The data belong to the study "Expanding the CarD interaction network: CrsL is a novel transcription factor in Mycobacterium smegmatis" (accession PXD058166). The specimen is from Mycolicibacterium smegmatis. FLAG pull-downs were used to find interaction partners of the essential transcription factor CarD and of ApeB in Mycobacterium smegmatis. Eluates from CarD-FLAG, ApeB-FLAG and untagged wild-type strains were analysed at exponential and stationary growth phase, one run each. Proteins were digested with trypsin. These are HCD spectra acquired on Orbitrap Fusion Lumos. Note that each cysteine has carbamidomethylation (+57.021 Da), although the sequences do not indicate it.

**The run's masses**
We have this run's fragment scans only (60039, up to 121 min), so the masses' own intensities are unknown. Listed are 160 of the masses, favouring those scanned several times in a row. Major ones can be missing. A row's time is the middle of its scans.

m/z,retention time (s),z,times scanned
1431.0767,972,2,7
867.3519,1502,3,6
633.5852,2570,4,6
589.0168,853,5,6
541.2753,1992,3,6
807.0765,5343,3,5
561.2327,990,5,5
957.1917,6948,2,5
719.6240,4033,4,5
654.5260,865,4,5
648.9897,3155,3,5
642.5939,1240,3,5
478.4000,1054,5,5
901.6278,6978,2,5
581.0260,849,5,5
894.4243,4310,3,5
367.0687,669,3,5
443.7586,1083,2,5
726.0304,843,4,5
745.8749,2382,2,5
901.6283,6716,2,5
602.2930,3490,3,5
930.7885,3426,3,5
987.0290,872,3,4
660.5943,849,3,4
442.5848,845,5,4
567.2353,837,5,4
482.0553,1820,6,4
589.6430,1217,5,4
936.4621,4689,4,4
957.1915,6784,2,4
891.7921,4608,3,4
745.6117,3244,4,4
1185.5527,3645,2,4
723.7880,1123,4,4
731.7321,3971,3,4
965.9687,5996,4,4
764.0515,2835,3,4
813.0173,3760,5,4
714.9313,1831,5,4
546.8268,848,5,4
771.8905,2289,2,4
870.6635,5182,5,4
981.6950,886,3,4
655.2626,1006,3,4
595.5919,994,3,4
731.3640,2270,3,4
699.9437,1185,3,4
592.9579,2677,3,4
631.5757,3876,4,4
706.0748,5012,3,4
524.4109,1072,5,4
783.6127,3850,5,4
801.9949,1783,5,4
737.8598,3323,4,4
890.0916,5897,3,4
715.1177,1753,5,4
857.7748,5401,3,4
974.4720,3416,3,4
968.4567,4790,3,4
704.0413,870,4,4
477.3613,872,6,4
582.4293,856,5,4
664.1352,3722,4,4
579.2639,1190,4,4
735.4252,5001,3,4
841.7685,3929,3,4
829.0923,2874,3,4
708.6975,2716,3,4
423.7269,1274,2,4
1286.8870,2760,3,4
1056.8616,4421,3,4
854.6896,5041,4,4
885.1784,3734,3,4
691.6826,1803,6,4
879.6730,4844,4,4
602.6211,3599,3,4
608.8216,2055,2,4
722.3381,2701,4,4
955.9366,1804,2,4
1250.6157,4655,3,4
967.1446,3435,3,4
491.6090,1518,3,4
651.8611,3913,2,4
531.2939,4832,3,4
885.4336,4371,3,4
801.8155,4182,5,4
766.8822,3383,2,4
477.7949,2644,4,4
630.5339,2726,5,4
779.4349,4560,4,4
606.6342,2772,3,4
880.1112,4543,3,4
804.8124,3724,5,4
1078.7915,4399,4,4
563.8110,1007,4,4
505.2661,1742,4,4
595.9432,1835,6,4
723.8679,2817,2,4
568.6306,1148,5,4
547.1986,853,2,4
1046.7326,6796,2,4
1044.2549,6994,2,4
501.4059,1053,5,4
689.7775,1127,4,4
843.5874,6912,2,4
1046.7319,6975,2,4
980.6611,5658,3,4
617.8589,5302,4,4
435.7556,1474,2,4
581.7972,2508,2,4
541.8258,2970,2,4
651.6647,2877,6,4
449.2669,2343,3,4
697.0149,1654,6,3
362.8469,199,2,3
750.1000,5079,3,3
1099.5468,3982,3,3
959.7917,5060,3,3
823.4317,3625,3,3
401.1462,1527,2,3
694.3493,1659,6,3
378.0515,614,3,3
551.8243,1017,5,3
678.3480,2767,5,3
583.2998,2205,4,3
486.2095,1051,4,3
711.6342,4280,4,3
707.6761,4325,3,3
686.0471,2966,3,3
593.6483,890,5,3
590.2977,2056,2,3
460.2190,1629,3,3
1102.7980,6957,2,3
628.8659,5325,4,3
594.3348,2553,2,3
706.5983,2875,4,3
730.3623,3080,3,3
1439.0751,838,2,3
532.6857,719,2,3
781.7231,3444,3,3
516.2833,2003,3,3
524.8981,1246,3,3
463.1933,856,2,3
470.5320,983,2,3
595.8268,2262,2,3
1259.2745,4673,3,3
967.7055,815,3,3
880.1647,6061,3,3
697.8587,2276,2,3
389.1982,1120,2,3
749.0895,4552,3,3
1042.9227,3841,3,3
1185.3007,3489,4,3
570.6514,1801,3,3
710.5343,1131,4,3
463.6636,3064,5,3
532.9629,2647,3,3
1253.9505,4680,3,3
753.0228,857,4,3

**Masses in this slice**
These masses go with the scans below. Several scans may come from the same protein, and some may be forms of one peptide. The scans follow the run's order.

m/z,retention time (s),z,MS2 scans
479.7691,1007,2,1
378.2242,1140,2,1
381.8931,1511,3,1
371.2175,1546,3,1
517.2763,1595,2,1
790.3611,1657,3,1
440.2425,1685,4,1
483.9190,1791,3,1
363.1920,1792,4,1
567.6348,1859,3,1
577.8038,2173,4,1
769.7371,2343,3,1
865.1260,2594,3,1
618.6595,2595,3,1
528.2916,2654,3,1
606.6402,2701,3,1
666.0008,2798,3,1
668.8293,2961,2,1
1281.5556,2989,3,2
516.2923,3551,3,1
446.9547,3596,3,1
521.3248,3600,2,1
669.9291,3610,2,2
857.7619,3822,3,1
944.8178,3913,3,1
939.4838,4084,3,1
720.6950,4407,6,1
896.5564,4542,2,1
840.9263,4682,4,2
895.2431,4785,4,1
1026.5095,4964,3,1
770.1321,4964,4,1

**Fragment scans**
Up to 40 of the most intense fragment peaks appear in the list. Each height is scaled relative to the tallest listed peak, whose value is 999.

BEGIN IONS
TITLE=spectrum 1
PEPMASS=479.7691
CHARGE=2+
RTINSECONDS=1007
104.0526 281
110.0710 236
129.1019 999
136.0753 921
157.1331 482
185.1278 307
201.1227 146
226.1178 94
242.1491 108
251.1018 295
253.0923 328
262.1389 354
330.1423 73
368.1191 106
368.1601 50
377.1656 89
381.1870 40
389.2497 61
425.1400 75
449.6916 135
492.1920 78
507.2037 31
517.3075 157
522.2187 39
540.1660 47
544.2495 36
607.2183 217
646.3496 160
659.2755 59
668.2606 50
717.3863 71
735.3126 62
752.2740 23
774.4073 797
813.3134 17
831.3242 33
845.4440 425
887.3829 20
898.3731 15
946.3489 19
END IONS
Rank 1: IAGAEQTLR (secure)
From: Uncharacterized protein (MSMEG_6434, A0R659)
Fragment annotation: y3 +TLR = 389.2497 | y4 +Q = 517.3075 | y5 +E = 646.3496 | y6 +A = 717.3863 | y7 +G = 774.4073 | y8 +A = 845.4440 | b2 +IA = 185.1278 | b3 +G = 242.1491 | a2 = 157.1331

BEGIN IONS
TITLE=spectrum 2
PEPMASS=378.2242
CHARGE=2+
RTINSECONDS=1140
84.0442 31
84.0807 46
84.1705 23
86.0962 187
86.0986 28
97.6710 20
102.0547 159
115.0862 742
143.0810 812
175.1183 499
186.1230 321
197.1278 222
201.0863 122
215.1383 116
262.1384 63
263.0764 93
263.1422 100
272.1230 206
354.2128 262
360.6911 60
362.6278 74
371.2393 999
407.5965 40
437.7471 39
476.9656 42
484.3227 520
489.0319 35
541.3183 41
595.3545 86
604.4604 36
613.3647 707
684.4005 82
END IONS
Rank 1: AAELPVR (secure)
From: Hydrolase (MSMEG_6112, A0R595)
Fragment annotation: y1 +R = 175.1183 | y3 +PV = 371.2393 | y4 +L = 484.3227 | y5 +E = 613.3647 | y6 +A = 684.4005 | b2 +AA = 143.0810 | b3 +E = 272.1230 | y3-NH3 = 354.2128 | y5-H2O = 595.3545 | a2 = 115.0862 | int PV = 197.1278 | int AE = 201.0863 | imm(E-H2O) = 84.0442 | imm(L/I) = 86.0962 | imm(E) = 102.0547

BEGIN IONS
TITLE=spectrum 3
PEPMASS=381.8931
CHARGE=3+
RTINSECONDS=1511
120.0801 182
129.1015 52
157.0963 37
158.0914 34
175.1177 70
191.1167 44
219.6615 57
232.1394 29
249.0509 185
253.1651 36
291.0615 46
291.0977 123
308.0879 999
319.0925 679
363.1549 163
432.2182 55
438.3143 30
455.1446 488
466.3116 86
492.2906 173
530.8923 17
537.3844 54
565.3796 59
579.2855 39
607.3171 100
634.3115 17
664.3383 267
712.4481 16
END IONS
Rank 1: IRPVVFEAGR (probable)
From: Cytochrome P450 (MSMEI_1178, I7G512)
Fragment annotation: y1 +R = 175.1177 | y2 +G = 232.1394 | y4 +EA = 432.2182 | y5 +F = 579.2855 | b4 = 466.3116 | b5 +V = 565.3796 | b6 +F = 712.4481 | y1-NH3 = 158.0914 | b2-NH3 = 253.1651 | a4 = 438.3143 | a5 = 537.3844 | imm(F) = 120.0801

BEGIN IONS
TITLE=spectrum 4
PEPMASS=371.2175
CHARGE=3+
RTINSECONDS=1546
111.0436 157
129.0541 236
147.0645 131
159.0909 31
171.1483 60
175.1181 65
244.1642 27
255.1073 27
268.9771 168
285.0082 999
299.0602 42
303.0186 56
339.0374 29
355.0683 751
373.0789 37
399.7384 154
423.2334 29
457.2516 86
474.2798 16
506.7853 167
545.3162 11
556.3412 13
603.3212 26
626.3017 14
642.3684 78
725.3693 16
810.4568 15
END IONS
Rank 1: VVDRPAWIR (secure)
From: Hydrolase (MSMEG_6112, A0R595)
Fragment annotation: y1 +R = 175.1181 | y3 +WI = 474.2798 | y4 +A = 545.3162 | y5 +P = 642.3684 | y6²⁺ +R = 399.7384 | y7²⁺ +D = 457.2516 | y8²⁺ +V = 506.7853 | a2 = 171.1483 | imm(W) = 159.0909

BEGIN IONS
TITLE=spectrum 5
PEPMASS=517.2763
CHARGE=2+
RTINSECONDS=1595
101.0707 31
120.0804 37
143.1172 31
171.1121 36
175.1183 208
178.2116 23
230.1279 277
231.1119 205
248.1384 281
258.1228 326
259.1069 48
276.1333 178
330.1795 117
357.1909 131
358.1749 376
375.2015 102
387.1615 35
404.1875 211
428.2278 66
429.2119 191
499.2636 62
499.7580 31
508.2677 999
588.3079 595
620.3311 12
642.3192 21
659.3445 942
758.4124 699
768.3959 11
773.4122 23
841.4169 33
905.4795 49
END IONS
Rank 1: QFVAAINDR (secure)
From: Uncharacterized protein (MSMEG_6434, A0R659)
Fragment annotation: y1 +R = 175.1183 | y3 +ND = 404.1875 | y5 +AI = 588.3079 | y6 +A = 659.3445 | y6²⁺ = 330.1795 | y7 +V = 758.4124 | y8 +F = 905.4795 | b2 +QF = 276.1333 | b3 +V = 375.2015 | y3-NH3 = 387.1615 | y6-NH3 = 642.3192 | b2-H2O = 258.1228 | b2-NH3 = 259.1069 | b3-H2O = 357.1909 | b3-NH3 = 358.1749 | b4-H2O = 428.2278 | b4-NH3 = 429.2119 | b5-H2O = 499.2636 | b8-H2O = 841.4169 | a1 = 101.0707 | a2 = 248.1384 | parent-H2O²⁺ = 508.2677 | int VA-CO = 143.1172 | int VA = 171.1121 | imm(F) = 120.0804

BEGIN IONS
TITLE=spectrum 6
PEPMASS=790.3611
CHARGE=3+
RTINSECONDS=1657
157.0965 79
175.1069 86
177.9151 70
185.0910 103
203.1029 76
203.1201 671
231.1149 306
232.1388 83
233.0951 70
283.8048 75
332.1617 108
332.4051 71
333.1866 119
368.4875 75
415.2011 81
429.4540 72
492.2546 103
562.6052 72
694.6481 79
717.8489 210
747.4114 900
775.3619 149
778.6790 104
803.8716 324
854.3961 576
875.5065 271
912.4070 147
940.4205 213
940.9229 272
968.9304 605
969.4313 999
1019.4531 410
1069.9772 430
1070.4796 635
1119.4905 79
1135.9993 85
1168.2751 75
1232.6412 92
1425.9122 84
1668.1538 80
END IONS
Rank 1: VMTTGGDTGDSDANGDKPGFITGR (secure)
From: Hydrolase (MSMEG_6112, A0R595)
Fragment annotation: y2 +GR = 232.1388 | y3 +T = 333.1866 | y7 = 747.4114 | y8 +K = 875.5065 | y12 = 1232.6412 | y14²⁺ +SD = 717.8489 | y15²⁺ +D = 775.3619 | y16²⁺ +G = 803.8716 | y17²⁺ +T = 854.3961 | y19²⁺ +GD = 940.4205 | y20²⁺ +G = 968.9304 | y21²⁺ +T = 1019.4531 | y22²⁺ +T = 1069.9772 | b2 +VM = 231.1149 | b3 +T = 332.1617 | b4-H2O = 415.2011 | a2 = 203.1201 | int TT-CO = 175.1069 | int TT-H2O = 185.0910 | int TT = 203.1029 | int MT = 233.0951 | y19²⁺ 13C = 940.9229 | y20²⁺ 13C = 969.4313 | y22²⁺ 13C = 1070.4796

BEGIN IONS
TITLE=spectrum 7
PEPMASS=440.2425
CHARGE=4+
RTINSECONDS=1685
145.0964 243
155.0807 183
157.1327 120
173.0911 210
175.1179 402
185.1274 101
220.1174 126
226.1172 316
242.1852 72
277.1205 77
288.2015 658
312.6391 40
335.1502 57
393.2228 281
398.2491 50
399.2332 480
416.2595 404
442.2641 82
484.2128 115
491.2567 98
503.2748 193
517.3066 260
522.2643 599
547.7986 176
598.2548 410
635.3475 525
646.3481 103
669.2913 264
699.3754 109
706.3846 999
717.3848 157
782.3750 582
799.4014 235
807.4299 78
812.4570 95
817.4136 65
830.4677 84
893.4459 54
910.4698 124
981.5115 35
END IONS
Rank 1: ETDRNALKIAETQLR (secure)
From: Uncharacterized protein (MSMEG_6434, A0R659)
Fragment annotation: y1 +R = 175.1179 | y2 +L = 288.2015 | y3 +Q = 416.2595 | y4 +T = 517.3066 | y5 +E = 646.3481 | y6 +A = 717.3848 | y7 +I = 830.4677 | y3-H2O = 398.2491 | y3-NH3 = 399.2332 | y6-H2O = 699.3754 | y7-H2O = 812.4570 | b4-H2O = 484.2128 | b5-H2O = 598.2548 | b6-H2O = 669.2913 | b6-H2O²⁺ = 335.1502 | b7-H2O = 782.3750 | b8-H2O = 910.4698 | b10-H2O²⁺ = 547.7986 | int AL-CO = 157.1327 | int AL = 185.1274 | int LK = 242.1852 | int KIAE = 442.2641

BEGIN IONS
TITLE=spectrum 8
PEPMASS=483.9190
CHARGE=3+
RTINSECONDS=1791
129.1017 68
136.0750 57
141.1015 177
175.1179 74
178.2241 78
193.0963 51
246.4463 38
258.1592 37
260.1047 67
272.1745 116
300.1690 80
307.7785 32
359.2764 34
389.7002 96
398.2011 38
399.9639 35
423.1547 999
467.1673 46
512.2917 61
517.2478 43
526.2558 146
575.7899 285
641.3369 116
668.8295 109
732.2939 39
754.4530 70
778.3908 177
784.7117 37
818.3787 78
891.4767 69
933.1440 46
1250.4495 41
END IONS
Rank 1: LWVCLHEVTHR (secure)
From: Hydrolase (MSMEG_6112, A0R595)
Fragment annotation: y1 +R = 175.1179 | y4 +VTH = 512.2917 | y5 +E = 641.3369 | y6 +H = 778.3908 | y6²⁺ = 389.7002 | y7 +L = 891.4767 | y8²⁺ +C = 526.2558 | y9²⁺ +V = 575.7899 | y10²⁺ +W = 668.8295 | b2 +LW = 300.1690 | y8-H2O²⁺ = 517.2478 | a2 = 272.1745

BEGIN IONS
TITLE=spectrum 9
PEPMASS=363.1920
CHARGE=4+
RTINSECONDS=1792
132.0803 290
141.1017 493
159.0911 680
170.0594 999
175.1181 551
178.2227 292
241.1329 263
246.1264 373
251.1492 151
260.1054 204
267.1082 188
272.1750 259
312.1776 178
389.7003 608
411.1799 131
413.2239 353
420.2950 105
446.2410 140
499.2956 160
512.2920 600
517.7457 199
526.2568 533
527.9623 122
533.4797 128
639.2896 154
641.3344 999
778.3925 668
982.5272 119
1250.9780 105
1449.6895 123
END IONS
Same neutral mass as scan 8, at another charge and at about the same time. Shared peaks include that scan's y1, y4, y5, y6, y6²⁺ and y8²⁺.
Rank 1: LWVCLHEVTHR (secure)
From: Hydrolase (MSMEG_6112, A0R595)
Fragment annotation: y1 +R = 175.1181 | y2 +H = 312.1776 | y3 +T = 413.2239 | y4 +V = 512.2920 | y5 +E = 641.3344 | y6 +H = 778.3925 | y6²⁺ = 389.7003 | y7²⁺ +L = 446.2410 | y8²⁺ +C = 526.2568 | y8-NH3²⁺ = 517.7457 | a2 = 272.1750 | int LH = 251.1492 | int VC = 260.1054 | int HE = 267.1082 | int CLH = 411.1799 | imm(W) = 159.0911

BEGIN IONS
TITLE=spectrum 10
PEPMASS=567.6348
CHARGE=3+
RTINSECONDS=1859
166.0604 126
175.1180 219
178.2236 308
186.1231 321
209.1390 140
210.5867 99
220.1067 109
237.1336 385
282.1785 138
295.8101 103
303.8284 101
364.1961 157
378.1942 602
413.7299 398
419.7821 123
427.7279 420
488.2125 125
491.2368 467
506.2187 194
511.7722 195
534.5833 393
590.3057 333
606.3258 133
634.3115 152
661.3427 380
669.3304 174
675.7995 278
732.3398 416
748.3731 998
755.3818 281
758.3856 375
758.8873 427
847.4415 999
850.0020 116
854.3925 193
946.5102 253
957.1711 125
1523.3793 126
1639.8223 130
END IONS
Rank 1: GKAFVDHVVSAVGMQR (secure)
From: Hydrolase (MSMEG_6112, A0R595)
Fragment annotation: y1 +R = 175.1180 | y4 +GMQ = 491.2368 | y5 +V = 590.3057 | y6 +A = 661.3427 | y7 +S = 748.3731 | y8 +V = 847.4415 | y9 +V = 946.5102 | y14²⁺ = 758.3856 | b2 +GK = 186.1231 | b7 = 755.3818 | b7²⁺ = 378.1942 | b8²⁺ +V = 427.7279 | b10-H2O²⁺ = 511.7722 | int HV-CO = 209.1390 | int HV = 237.1336 | y14²⁺ 13C = 758.8873

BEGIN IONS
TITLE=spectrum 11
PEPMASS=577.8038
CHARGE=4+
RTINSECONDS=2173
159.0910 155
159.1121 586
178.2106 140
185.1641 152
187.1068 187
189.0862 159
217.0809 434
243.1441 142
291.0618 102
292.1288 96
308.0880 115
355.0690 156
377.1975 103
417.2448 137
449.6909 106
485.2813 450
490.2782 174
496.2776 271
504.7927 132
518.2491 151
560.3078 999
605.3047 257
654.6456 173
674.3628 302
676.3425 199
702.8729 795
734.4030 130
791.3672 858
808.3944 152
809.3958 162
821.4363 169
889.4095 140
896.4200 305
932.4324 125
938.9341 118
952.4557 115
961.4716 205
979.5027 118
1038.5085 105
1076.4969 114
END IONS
Rank 1: RRGAHAAISAQLDGIDADLMAR (secure)
From: Uncharacterized protein (MSMEG_6434, A0R659)
Fragment annotation: y3 +MAR = 377.1975 | y4 +L = 490.2782 | y5 +D = 605.3047 | y6 +A = 676.3425 | y7 +D = 791.3672 | y9 +GI = 961.4716 | y10 +D = 1076.4969 | b8²⁺ = 417.2448 | b10²⁺ +SA = 496.2776 | b11²⁺ +Q = 560.3078 | b13²⁺ +LD = 674.3628 | b14²⁺ +G = 702.8729

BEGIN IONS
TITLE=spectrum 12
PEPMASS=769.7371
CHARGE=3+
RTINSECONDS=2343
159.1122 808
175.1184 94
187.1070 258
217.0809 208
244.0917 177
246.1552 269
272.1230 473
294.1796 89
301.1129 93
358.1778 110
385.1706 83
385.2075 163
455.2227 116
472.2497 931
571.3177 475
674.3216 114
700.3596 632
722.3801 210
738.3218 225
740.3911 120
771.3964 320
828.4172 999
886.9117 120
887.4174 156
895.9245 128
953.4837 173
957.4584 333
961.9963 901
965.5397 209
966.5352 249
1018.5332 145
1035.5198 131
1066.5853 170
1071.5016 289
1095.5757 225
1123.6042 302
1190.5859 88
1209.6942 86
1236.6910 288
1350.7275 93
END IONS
Rank 1: AAELPVREVTGLNEGAEVPEAR (secure)
From: Hydrolase (MSMEG_6112, A0R595)
Fragment annotation: y1 +R = 175.1184 | y2 +A = 246.1552 | y4 +PE = 472.2497 | y5 +V = 571.3177 | y6 +E = 700.3596 | y7 +A = 771.3964 | y8 +G = 828.4172 | y9 +E = 957.4584 | y10 +N = 1071.5016 | y18²⁺ = 961.9963 | y19²⁺ +L = 1018.5332 | y20³⁺ +E = 722.3801 | b3 +AAE = 272.1230 | b4 +L = 385.2075 | b9 = 965.5397 | b10 +T = 1066.5853 | b11 +G = 1123.6042 | b12 +L = 1236.6910 | b13 +N = 1350.7275 | b14²⁺ +E = 740.3911 | y4-NH3 = 455.2227 | y18-NH3²⁺ = 953.4837 | int NE = 244.0917 | int NEG = 301.1129 | b9 13C = 966.5352

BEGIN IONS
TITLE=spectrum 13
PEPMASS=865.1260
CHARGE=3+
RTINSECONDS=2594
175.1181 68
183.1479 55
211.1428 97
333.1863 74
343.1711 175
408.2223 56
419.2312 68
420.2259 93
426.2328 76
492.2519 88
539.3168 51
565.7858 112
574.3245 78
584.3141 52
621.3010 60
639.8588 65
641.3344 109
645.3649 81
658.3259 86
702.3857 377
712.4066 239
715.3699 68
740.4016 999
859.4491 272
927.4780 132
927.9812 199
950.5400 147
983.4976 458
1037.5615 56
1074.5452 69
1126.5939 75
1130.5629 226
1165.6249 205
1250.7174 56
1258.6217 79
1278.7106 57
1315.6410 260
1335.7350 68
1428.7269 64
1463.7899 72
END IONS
Rank 1: RADQLGVPLSQLGQFSGHGAQLSAR (secure)
From: Uncharacterized protein (MSMEG_6434, A0R659)
Fragment annotation: y1 +R = 175.1181 | y3 +SA = 333.1863 | y5 +QL = 574.3245 | y6 +A = 645.3649 | y7 +G = 702.3857 | y8²⁺ +H = 420.2259 | y10 +SG = 983.4976 | y10²⁺ = 492.2519 | y11 +F = 1130.5629 | y11²⁺ = 565.7858 | y12 +Q = 1258.6217 | y13 +G = 1315.6410 | y13²⁺ = 658.3259 | y14 +L = 1428.7269 | y18²⁺ = 927.4780 | b3 +RAD = 343.1711 | b5 +QL = 584.3141 | b6 +G = 641.3344 | b7 +V = 740.4016 | b8²⁺ +P = 419.2312 | b9 +L = 950.5400 | b10 +S = 1037.5615 | b11 +Q = 1165.6249 | b12 +L = 1278.7106 | b12²⁺ = 639.8588 | b13 +G = 1335.7350 | b14 +Q = 1463.7899 | b21²⁺ = 1074.5452 | y12-NH3²⁺ = 621.3010 | a7 = 712.4066 | a12 = 1250.7174 | parent-NH3³⁺ = 859.4491 | int PL-CO = 183.1479 | int PL = 211.1428 | int PLSQ = 426.2328 | int PLSQL = 539.3168 | y18²⁺ 13C = 927.9812

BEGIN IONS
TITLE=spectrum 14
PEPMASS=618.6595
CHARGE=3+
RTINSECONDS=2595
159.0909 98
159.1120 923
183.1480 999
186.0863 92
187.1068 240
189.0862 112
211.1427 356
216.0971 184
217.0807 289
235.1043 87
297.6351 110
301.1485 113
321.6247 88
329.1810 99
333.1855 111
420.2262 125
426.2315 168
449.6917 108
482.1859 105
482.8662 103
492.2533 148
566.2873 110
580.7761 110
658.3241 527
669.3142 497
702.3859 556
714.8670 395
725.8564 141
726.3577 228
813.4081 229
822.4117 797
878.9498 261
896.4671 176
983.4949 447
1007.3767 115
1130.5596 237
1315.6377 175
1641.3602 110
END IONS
Compared with scan 13, the neutral mass is about 739.40 Da lighter. The peaks in common include scan 13's y3, y7, y8²⁺, y10, y10²⁺, y11, y13 and y13²⁺. Moved by the same mass: that scan's b9 to 211.1427 (b2 here), b11 to 426.2315 (b4 here).
Rank 1: PLSQLGQFSGHGAQLSAR (secure)
From: Uncharacterized protein (MSMEG_6434, A0R659)
Fragment annotation: y3 +SAR = 333.1855 | y7 = 702.3859 | y8²⁺ +H = 420.2262 | y9 +G = 896.4671 | y10 +S = 983.4949 | y10²⁺ = 492.2533 | y11 +F = 1130.5596 | y13 +GQ = 1315.6377 | y13²⁺ = 658.3241 | y14²⁺ +L = 714.8670 | y16²⁺ +SQ = 822.4117 | y17²⁺ +L = 878.9498 | b2 +PL = 211.1427 | b4 +SQ = 426.2315 | y16-H2O²⁺ = 813.4081 | a2 = 183.1480 | int GQ = 186.0863 | int SQ = 216.0971 | int FS = 235.1043 | int LSQ = 329.1810

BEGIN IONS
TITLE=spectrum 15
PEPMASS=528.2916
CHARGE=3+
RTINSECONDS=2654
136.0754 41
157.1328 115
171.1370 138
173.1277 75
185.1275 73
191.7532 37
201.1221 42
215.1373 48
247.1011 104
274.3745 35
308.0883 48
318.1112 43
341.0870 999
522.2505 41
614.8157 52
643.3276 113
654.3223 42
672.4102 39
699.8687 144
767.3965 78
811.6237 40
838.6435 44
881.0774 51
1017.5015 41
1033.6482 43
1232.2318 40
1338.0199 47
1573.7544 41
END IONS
Rank 1: ALLGFDAKLSQYTR (probable)
From: Hydrolase (MSMEG_6112, A0R595)
Fragment annotation: y5 = 654.3223 | y6 +L = 767.3965 | y10²⁺ = 614.8157 | y11²⁺ +G = 643.3276 | y12²⁺ +L = 699.8687 | b2 +AL = 185.1275 | a2 = 157.1328 | imm(Y) = 136.0754

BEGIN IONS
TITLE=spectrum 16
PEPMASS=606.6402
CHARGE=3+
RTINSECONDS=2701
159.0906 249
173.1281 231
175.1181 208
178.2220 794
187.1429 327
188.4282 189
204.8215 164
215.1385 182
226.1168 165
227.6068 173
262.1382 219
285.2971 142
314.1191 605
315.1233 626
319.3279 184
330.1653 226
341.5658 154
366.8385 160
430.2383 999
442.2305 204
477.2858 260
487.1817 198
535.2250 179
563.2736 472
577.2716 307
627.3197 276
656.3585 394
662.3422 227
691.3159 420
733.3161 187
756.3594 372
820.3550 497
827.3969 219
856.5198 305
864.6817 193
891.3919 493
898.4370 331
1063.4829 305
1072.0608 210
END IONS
Rank 1: LTDLAAAVTAAENM(ox)PSAR (secure)
From: Uncharacterized protein (MSMEG_6434, A0R659)
Fragment annotation: y1 +R = 175.1181 | y4 +PSA = 430.2383 | y5 +M(ox) = 577.2716 | y6 +N = 691.3159 | y7 +E = 820.3550 | y8 +A = 891.3919 | y10 +TA = 1063.4829 | b2 +LT = 215.1385 | b3 +D = 330.1653 | b7 = 656.3585 | y6-CH4SO = 627.3197 | y7-CH4SO = 756.3594 | y8-CH4SO = 827.3969 | y9-CH4SO = 898.4370 | a2 = 187.1429

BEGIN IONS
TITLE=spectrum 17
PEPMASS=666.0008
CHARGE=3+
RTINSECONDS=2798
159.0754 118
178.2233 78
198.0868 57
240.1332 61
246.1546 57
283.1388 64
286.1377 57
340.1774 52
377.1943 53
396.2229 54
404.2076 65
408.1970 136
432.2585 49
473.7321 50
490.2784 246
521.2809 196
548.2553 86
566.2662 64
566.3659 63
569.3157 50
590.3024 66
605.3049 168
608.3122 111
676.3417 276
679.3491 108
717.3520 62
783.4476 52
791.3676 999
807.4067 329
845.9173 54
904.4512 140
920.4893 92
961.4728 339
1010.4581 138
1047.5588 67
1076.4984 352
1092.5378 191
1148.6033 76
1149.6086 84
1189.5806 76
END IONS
Relative to scan 11, this peptide measures about 312.21 Da lighter. Recurring here: scan 11's y3, y4, y5, y6, y7, y9 and y10. Shifted by that mass, divided by the ion's charge: that scan's b10²⁺ to 340.1774 (b8²⁺ here), b11²⁺ to 404.2076 (b9²⁺ here).
Rank 1: GAHAAISAQLDGIDADLMAR (secure)
From: Uncharacterized protein (MSMEG_6434, A0R659)
Fragment annotation: y2 +AR = 246.1546 | y3 +M = 377.1943 | y4 +L = 490.2784 | y5 +D = 605.3049 | y6 +A = 676.3417 | y7 +D = 791.3676 | y8 +I = 904.4512 | y9 +G = 961.4728 | y10 +D = 1076.4984 | y11 +L = 1189.5806 | b5 = 408.1970 | b6 +I = 521.2809 | b7 +S = 608.3122 | b8 +A = 679.3491 | b8²⁺ = 340.1774 | b9 +Q = 807.4067 | b9²⁺ = 404.2076 | b10 +L = 920.4893 | b12 +DG = 1092.5378 | b7-H2O = 590.3024 | int SA = 159.0754 | int LDG = 286.1377

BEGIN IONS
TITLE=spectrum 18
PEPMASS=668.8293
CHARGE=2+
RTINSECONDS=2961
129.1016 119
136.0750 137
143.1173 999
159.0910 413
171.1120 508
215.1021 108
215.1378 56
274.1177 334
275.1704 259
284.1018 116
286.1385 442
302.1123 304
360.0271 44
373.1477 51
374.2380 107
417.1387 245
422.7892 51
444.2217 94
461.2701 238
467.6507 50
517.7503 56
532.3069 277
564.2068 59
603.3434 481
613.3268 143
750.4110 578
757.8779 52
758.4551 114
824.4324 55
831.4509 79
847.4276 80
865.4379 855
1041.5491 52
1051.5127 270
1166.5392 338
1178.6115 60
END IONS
Rank 1: AVDWDFAASVGAK (secure)
From: Hydrolase (MSMEG_6112, A0R595)
Fragment annotation: y3 +GAK = 275.1704 | y4 +V = 374.2380 | y5 +S = 461.2701 | y6 +A = 532.3069 | y7 +A = 603.3434 | y8 +F = 750.4110 | y9 +D = 865.4379 | y10 +W = 1051.5127 | y11 +D = 1166.5392 | b2 +AV = 171.1120 | b3 +D = 286.1385 | y1-H2O = 129.1016 | y9-H2O = 847.4276 | y10-NH3²⁺ = 517.7503 | a2 = 143.1173 | int VD = 215.1021 | int DW-CO = 274.1177 | int DW = 302.1123 | int DWD = 417.1387 | int DWDF = 564.2068 | imm(W) = 159.0910

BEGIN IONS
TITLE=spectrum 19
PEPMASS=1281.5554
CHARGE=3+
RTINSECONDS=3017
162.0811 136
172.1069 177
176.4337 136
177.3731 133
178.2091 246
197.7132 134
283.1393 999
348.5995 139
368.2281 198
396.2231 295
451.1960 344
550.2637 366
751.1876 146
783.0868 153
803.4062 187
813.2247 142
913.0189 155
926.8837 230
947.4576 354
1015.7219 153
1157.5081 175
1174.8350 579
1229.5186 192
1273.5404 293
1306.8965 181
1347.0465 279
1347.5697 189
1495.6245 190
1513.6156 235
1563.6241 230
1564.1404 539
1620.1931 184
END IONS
Rank 1: none found

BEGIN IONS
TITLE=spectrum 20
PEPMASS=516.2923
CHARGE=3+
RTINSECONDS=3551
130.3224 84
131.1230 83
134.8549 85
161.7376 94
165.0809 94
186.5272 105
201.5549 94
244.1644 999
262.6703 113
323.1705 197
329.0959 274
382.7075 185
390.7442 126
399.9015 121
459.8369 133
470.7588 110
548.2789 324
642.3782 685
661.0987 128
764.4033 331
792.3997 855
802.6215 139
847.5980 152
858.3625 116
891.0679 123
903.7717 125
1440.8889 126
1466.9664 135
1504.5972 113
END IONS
Rank 1: YRDLPFIGLLDPK (probable)
From: Hypoxanthine phosphoribosyltransferase (hpt, A0R593)
Fragment annotation: y2 +PK = 244.1644 | y6 = 642.3782 | b4 = 548.2789 | b5²⁺ +P = 323.1705 | b6 +F = 792.3997 | a6 = 764.4033

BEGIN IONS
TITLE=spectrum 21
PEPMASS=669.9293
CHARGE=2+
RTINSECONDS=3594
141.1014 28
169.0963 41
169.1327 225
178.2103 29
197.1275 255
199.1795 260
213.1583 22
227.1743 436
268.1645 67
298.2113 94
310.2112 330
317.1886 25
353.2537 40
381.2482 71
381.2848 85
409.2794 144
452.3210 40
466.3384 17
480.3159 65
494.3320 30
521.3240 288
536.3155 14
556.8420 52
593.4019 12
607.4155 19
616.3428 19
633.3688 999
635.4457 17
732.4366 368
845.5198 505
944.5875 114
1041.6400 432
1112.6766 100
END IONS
Rank 1: LLAPVLVPVVYR (secure)
From: Uncharacterized protein (MSMEG_6434, A0R659)
Fragment annotation: y4 = 536.3155 | y5 +P = 633.3688 | y6 +V = 732.4366 | y7 +L = 845.5198 | y8 +V = 944.5875 | y9 +P = 1041.6400 | y9²⁺ = 521.3240 | y10 +A = 1112.6766 | y10²⁺ = 556.8420 | b2 +LL = 227.1743 | b3 +A = 298.2113 | b5 +PV = 494.3320 | b6 +L = 607.4155 | y5-NH3 = 616.3428 | a2 = 199.1795 | a5 = 466.3384 | int AP-CO = 141.1014 | int AP = 169.0963 | int PV-CO = 169.1327 | int PV = 197.1275 | int VL = 213.1583 | int APV = 268.1645 | int PVL = 310.2112 | int LAPV = 381.2482 | int PVLV = 409.2794

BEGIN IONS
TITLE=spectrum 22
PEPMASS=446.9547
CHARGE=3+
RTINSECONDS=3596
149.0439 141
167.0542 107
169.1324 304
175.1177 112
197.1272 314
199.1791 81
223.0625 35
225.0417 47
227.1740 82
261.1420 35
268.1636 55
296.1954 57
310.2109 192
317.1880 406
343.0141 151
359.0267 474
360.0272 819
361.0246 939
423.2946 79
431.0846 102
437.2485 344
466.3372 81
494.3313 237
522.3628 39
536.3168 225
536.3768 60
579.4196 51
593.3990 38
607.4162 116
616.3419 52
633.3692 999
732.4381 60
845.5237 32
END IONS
Same neutral mass as scan 21, in a different charge state and at about the same time. Shared peaks include scan 21's b2, b5, b6, y4, y5, y6 and y7.
Rank 1: LLAPVLVPVVYR (secure)
From: Uncharacterized protein (MSMEG_6434, A0R659)
Fragment annotation: y1 +R = 175.1177 | y3 +VY = 437.2485 | y4 +V = 536.3168 | y5 +P = 633.3692 | y5²⁺ = 317.1880 | y6 +V = 732.4381 | y7 +L = 845.5237 | b2 +LL = 227.1740 | b5 +APV = 494.3313 | b6 +L = 607.4162 | y5-NH3 = 616.3419 | a2 = 199.1791 | a5 = 466.3372 | a6 = 579.4196 | int APV = 268.1636 | int VPV = 296.1954 | int PVL = 310.2109

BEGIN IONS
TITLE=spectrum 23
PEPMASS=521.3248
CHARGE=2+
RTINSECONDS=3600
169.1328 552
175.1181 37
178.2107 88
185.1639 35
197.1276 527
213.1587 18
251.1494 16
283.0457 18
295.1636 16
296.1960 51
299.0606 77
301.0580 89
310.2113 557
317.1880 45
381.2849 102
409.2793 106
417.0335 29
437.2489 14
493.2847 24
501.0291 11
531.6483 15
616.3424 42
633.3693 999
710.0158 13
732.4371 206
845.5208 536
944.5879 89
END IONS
Against scan 22, this peptide measures about 297.21 Da lighter. The peaks in common include that scan's y1, y3, y5, y5²⁺, y6 and y7. Shifted by that mass: scan 22's b5 to 197.1276 (b2 here), b6 to 310.2113 (b3 here).
Rank 1: PVLVPVVYR (secure)
From: Uncharacterized protein (MSMEG_6434, A0R659)
Fragment annotation: y1 +R = 175.1181 | y3 +VY = 437.2489 | y5 +PV = 633.3693 | y5²⁺ = 317.1880 | y6 +V = 732.4371 | y7 +L = 845.5208 | y8 +V = 944.5879 | b2 +PV = 197.1276 | b3 +L = 310.2113 | b4 +V = 409.2793 | y5-NH3 = 616.3424 | a2 = 169.1328 | a4 = 381.2849 | int VL-CO = 185.1639 | int VL = 213.1587 | int VPV = 296.1960

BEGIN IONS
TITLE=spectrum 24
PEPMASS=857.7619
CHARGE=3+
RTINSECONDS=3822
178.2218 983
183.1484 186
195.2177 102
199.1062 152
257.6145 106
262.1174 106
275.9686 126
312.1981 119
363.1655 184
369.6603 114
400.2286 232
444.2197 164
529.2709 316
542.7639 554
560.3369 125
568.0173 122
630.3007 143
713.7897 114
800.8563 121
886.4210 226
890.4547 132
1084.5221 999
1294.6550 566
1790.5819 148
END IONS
Rank 1: FNTVWTNAETLPLPTEIDEPQR (probable)
From: Hydrolase (MSMEG_6112, A0R595)
Fragment annotation: y3 +PQR = 400.2286 | y4 +E = 529.2709 | y7 +EID = 886.4210 | y9 +PT = 1084.5221 | y9²⁺ = 542.7639 | y11 +PL = 1294.6550 | b2 +FN = 262.1174 | b3 +T = 363.1655 | b4-H2O = 444.2197 | b5-H2O = 630.3007 | int PT = 199.1062

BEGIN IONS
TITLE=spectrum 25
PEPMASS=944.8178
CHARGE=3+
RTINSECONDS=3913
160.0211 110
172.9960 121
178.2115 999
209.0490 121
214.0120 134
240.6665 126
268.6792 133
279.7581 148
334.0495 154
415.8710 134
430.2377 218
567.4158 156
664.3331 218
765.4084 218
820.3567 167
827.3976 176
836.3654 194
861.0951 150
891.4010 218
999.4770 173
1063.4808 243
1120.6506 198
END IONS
Against scan 16, this peptide measures about 1014.53 Da heavier. The peaks in common include that scan's y4, y7, y8 and y10.
Rank 1: QFVAAINDRLTDLAAAVTAAENM(ox)PSAR (uncertain)
From: Uncharacterized protein (MSMEG_6434, A0R659), if the peptide is right
Fragment annotation: y4 = 430.2377 | y7 +ENM(ox) = 820.3567 | y8 +A = 891.4010 | y10 +TA = 1063.4808 | y8-CH4SO = 827.3976 | b12-NH3²⁺ = 664.3331

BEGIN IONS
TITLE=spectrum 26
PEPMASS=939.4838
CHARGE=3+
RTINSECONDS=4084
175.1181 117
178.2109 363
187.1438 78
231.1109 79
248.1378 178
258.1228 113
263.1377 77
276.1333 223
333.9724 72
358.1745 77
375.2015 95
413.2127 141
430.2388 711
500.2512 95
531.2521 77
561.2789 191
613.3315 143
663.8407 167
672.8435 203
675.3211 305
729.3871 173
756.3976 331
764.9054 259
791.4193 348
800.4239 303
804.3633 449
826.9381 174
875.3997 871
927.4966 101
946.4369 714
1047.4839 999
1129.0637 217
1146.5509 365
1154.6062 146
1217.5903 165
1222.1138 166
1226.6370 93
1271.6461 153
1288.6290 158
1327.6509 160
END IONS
Against scan 5, this peptide measures about 1782.89 Da heavier. The peaks in common include scan 5's b2, b3 and y1.
Rank 1: QFVAAINDRLTDLAAAVTAAENMPSAR (secure)
From: Uncharacterized protein (MSMEG_6434, A0R659)
Fragment annotation: y1 +R = 175.1181 | y4 +PSA = 430.2388 | y5 +M = 561.2789 | y6 +N = 675.3211 | y7 +E = 804.3633 | y8 +A = 875.3997 | y9 +A = 946.4369 | y10 +T = 1047.4839 | y11 +V = 1146.5509 | y12 +A = 1217.5903 | y13 +A = 1288.6290 | b2 +QF = 276.1333 | b3 +V = 375.2015 | b12²⁺ = 672.8435 | b13²⁺ +L = 729.3871 | b14²⁺ +A = 764.9054 | b15²⁺ +A = 800.4239 | y4-NH3 = 413.2127 | b2-H2O = 258.1228 | b3-NH3 = 358.1745 | b5-NH3 = 500.2512 | b6-NH3 = 613.3315 | b12-NH3 = 1327.6509 | b12-H2O²⁺ = 663.8407 | b14-NH3²⁺ = 756.3976 | b15-H2O²⁺ = 791.4193 | b16-H2O²⁺ = 826.9381 | a2 = 248.1378

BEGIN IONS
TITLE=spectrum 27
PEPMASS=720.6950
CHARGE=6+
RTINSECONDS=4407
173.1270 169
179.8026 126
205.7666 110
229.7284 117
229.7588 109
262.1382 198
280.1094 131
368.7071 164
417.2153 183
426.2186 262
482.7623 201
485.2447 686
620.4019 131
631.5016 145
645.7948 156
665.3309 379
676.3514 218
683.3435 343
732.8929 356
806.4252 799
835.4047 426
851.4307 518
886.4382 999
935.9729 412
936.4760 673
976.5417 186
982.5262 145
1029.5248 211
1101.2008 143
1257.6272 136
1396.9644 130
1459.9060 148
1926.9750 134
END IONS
Rank 1: none found

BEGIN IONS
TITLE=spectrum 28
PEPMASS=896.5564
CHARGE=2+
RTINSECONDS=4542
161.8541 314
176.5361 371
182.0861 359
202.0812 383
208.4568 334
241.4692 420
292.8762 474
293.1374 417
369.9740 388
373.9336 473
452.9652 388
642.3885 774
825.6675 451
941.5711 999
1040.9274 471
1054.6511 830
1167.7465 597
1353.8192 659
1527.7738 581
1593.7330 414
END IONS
Rank 1: ALVGVGQLISVLPVGLTR (uncertain)
From: Oxidoreductase (MSMEG_5719, A0R464), if the peptide is right
Fragment annotation: y6 = 642.3885 | y9 +SVL = 941.5711 | y10 +I = 1054.6511 | y11 +L = 1167.7465

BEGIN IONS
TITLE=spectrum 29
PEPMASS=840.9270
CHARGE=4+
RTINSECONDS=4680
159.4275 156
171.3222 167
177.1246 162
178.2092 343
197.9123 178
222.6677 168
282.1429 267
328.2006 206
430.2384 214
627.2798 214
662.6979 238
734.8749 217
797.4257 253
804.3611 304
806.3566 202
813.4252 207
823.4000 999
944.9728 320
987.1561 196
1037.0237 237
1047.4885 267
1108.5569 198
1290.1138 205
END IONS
Against scan 26, the neutral mass is about 544.25 Da heavier. The peaks in common include scan 26's y4, y7 and y10. Moved by the same mass, divided by the ion's charge: that scan's b12²⁺ to 944.9728 (b17²⁺ here), b14²⁺ to 1037.0237 (b19²⁺ here).
Rank 1: DAETKQFVAAINDRLTDLAAAVTAAENMPSAR (uncertain)
From: Uncharacterized protein (MSMEG_6434, A0R659), if the peptide is right
Fragment annotation: y4 = 430.2384 | y7 +ENM = 804.3611 | y10 +TAA = 1047.4885 | b17²⁺ = 944.9728 | b19²⁺ +LA = 1037.0237

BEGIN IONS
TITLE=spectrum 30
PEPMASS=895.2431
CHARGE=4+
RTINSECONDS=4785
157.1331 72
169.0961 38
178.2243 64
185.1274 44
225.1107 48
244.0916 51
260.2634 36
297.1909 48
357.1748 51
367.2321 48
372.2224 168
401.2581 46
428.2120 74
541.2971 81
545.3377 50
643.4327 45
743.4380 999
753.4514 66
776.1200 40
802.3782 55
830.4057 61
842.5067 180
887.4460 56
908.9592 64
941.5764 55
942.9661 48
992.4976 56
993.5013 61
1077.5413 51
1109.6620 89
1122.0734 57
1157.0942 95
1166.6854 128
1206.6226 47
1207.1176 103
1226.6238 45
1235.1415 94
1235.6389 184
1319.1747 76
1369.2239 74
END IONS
Rank 1: ALDQLLVLGTLLEGHADHVMDAVGPAVVPTVGTIR (probable)
From: Hydrolase (MSMEG_6112, A0R595)
Fragment annotation: y5 = 545.3377 | y7 +PT = 743.4380 | y7²⁺ = 372.2224 | y8 +V = 842.5067 | y9 +V = 941.5764 | y11 +PA = 1109.6620 | y12 +G = 1166.6854 | b2 +AL = 185.1274 | b4 +DQ = 428.2120 | b5 +L = 541.2971 | b7 +LV = 753.4514 | b22²⁺ = 1157.0942 | b23²⁺ +V = 1206.6226 | b24²⁺ +G = 1235.1415 | b26²⁺ +PA = 1319.1747 | b24-NH3²⁺ = 1226.6238 | a2 = 157.1331 | int PA = 169.0961 | int DQ = 244.0916 | int LDQ = 357.1748 | int PAVV = 367.2321 | b23²⁺ 13C = 1207.1176 | b24²⁺ 13C = 1235.6389

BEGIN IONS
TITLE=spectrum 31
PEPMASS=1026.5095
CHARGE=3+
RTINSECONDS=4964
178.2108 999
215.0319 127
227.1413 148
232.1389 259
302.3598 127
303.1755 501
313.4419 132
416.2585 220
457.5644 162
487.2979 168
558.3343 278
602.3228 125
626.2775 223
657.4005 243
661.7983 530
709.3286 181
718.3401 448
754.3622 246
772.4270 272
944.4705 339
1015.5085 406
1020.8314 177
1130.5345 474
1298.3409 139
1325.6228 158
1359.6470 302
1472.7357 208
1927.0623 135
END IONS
Rank 1: ANPWLADHMSQALAVLTQDAGDDVAALAGR (secure)
From: Hydrolase (MSMEG_6112, A0R595)
Fragment annotation: y2 +GR = 232.1389 | y3 +A = 303.1755 | y4 +L = 416.2585 | y5 +A = 487.2979 | y6 +A = 558.3343 | y7 +V = 657.4005 | y8 +D = 772.4270 | y10 +GD = 944.4705 | y11 +A = 1015.5085 | y12 +D = 1130.5345 | y14 +TQ = 1359.6470 | y15 +L = 1472.7357 | b11²⁺ = 626.2775 | b12²⁺ +A = 661.7983 | b13²⁺ +L = 718.3401 | b13-H2O²⁺ = 709.3286 | parent-NH3³⁺ = 1020.8314

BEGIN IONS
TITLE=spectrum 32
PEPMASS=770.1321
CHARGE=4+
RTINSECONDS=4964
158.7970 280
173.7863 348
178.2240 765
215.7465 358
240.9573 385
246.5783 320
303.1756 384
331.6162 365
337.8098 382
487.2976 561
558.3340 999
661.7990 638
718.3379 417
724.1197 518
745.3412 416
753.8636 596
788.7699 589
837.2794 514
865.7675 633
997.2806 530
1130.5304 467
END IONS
The same neutral mass as scan 31, at another charge and at about the same time. The peaks in common include that scan's b12²⁺, b13²⁺, y3, y5, y6 and y12.
Rank 1: ANPWLADHMSQALAVLTQDAGDDVAALAGR (uncertain)
From: Hydrolase (MSMEG_6112, A0R595), if the peptide is right
Fragment annotation: y3 +AGR = 303.1756 | y5 +AL = 487.2976 | y6 +A = 558.3340 | y12 = 1130.5304 | b12²⁺ = 661.7990 | b13²⁺ +L = 718.3379 | b14²⁺ +A = 753.8636 | b14-NH3²⁺ = 745.3412

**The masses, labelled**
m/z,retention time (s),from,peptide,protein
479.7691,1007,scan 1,IAGAEQTLR,Uncharacterized protein (A0R659)
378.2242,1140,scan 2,AAELPVR,Hydrolase (A0R595)
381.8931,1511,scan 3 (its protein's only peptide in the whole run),IRPVVFEAGR,Cytochrome P450 (I7G512) (rests on one peptide)
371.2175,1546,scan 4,VVDRPAWIR,Hydrolase (A0R595)
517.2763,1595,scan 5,QFVAAINDR,Uncharacterized protein (A0R659)
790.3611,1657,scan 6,VMTTGGDTGDSDANGDKPGFITGR,Hydrolase (A0R595)
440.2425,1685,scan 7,ETDRNALKIAETQLR,Uncharacterized protein (A0R659)
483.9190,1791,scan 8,LWVCLHEVTHR,Hydrolase (A0R595)
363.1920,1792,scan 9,LWVCLHEVTHR,Hydrolase (A0R595)
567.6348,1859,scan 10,GKAFVDHVVSAVGMQR,Hydrolase (A0R595)
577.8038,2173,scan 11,RRGAHAAISAQLDGIDADLMAR,Uncharacterized protein (A0R659)
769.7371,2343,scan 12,AAELPVREVTGLNEGAEVPEAR,Hydrolase (A0R595)
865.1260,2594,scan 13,RADQLGVPLSQLGQFSGHGAQLSAR,Uncharacterized protein (A0R659)
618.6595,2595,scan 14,PLSQLGQFSGHGAQLSAR,Uncharacterized protein (A0R659)
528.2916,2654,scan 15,ALLGFDAKLSQYTR,Hydrolase (A0R595)
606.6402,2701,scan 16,LTDLAAAVTAAENM(ox)PSAR,Uncharacterized protein (A0R659)
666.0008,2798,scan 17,GAHAAISAQLDGIDADLMAR,Uncharacterized protein (A0R659)
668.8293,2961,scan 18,AVDWDFAASVGAK,Hydrolase (A0R595)
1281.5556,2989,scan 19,not assigned,-
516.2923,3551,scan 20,YRDLPFIGLLDPK,hpt
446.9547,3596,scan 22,LLAPVLVPVVYR,Uncharacterized protein (A0R659)
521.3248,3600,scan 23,PVLVPVVYR,Uncharacterized protein (A0R659)
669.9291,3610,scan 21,LLAPVLVPVVYR,Uncharacterized protein (A0R659)
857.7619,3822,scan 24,FNTVWTNAETLPLPTEIDEPQR,Hydrolase (A0R595)
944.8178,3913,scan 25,QFVAAINDRLTDLAAAVTAAENM(ox)PSAR (uncertain),"Uncharacterized protein (A0R659), if the peptide is right"
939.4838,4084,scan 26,QFVAAINDRLTDLAAAVTAAENMPSAR,Uncharacterized protein (A0R659)
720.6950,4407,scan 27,not assigned,-
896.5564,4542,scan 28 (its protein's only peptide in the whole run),ALVGVGQLISVLPVGLTR (uncertain),"Oxidoreductase (A0R464), if the peptide is right (rests on one peptide)"
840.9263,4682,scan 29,DAETKQFVAAINDRLTDLAAAVTAAENMPSAR (uncertain),"Uncharacterized protein (A0R659), if the peptide is right"
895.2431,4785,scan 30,ALDQLLVLGTLLEGHADHVMDAVGPAVVPTVGTIR,Hydrolase (A0R595)
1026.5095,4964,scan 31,ANPWLADHMSQALAVLTQDAGDDVAALAGR,Hydrolase (A0R595)
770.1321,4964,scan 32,ANPWLADHMSQALAVLTQDAGDDVAALAGR (uncertain),"Hydrolase (A0R595), if the peptide is right"

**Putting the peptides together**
- Scans 1, 5, 7, 11, 13, 14, 16, 17, 21, 22, 23 and 26: 11 peptides of Uncharacterized protein (MSMEG_6434, A0R659). These scans cover residues 59-73, 95-106, 119-152 and 166-214 of its 218 residues. Scans 25 and 29 may belong here too.
- Scans 2, 4, 6, 8, 9, 10, 12, 15, 18, 24, 30 and 31: 11 peptides of Hydrolase (MSMEG_6112, A0R595). These scans cover residues 11-23, 49-79, 87-110, 164-174, 179-208, 246-280 and 300-351 of its 357 residues. Scan 32 may belong here too.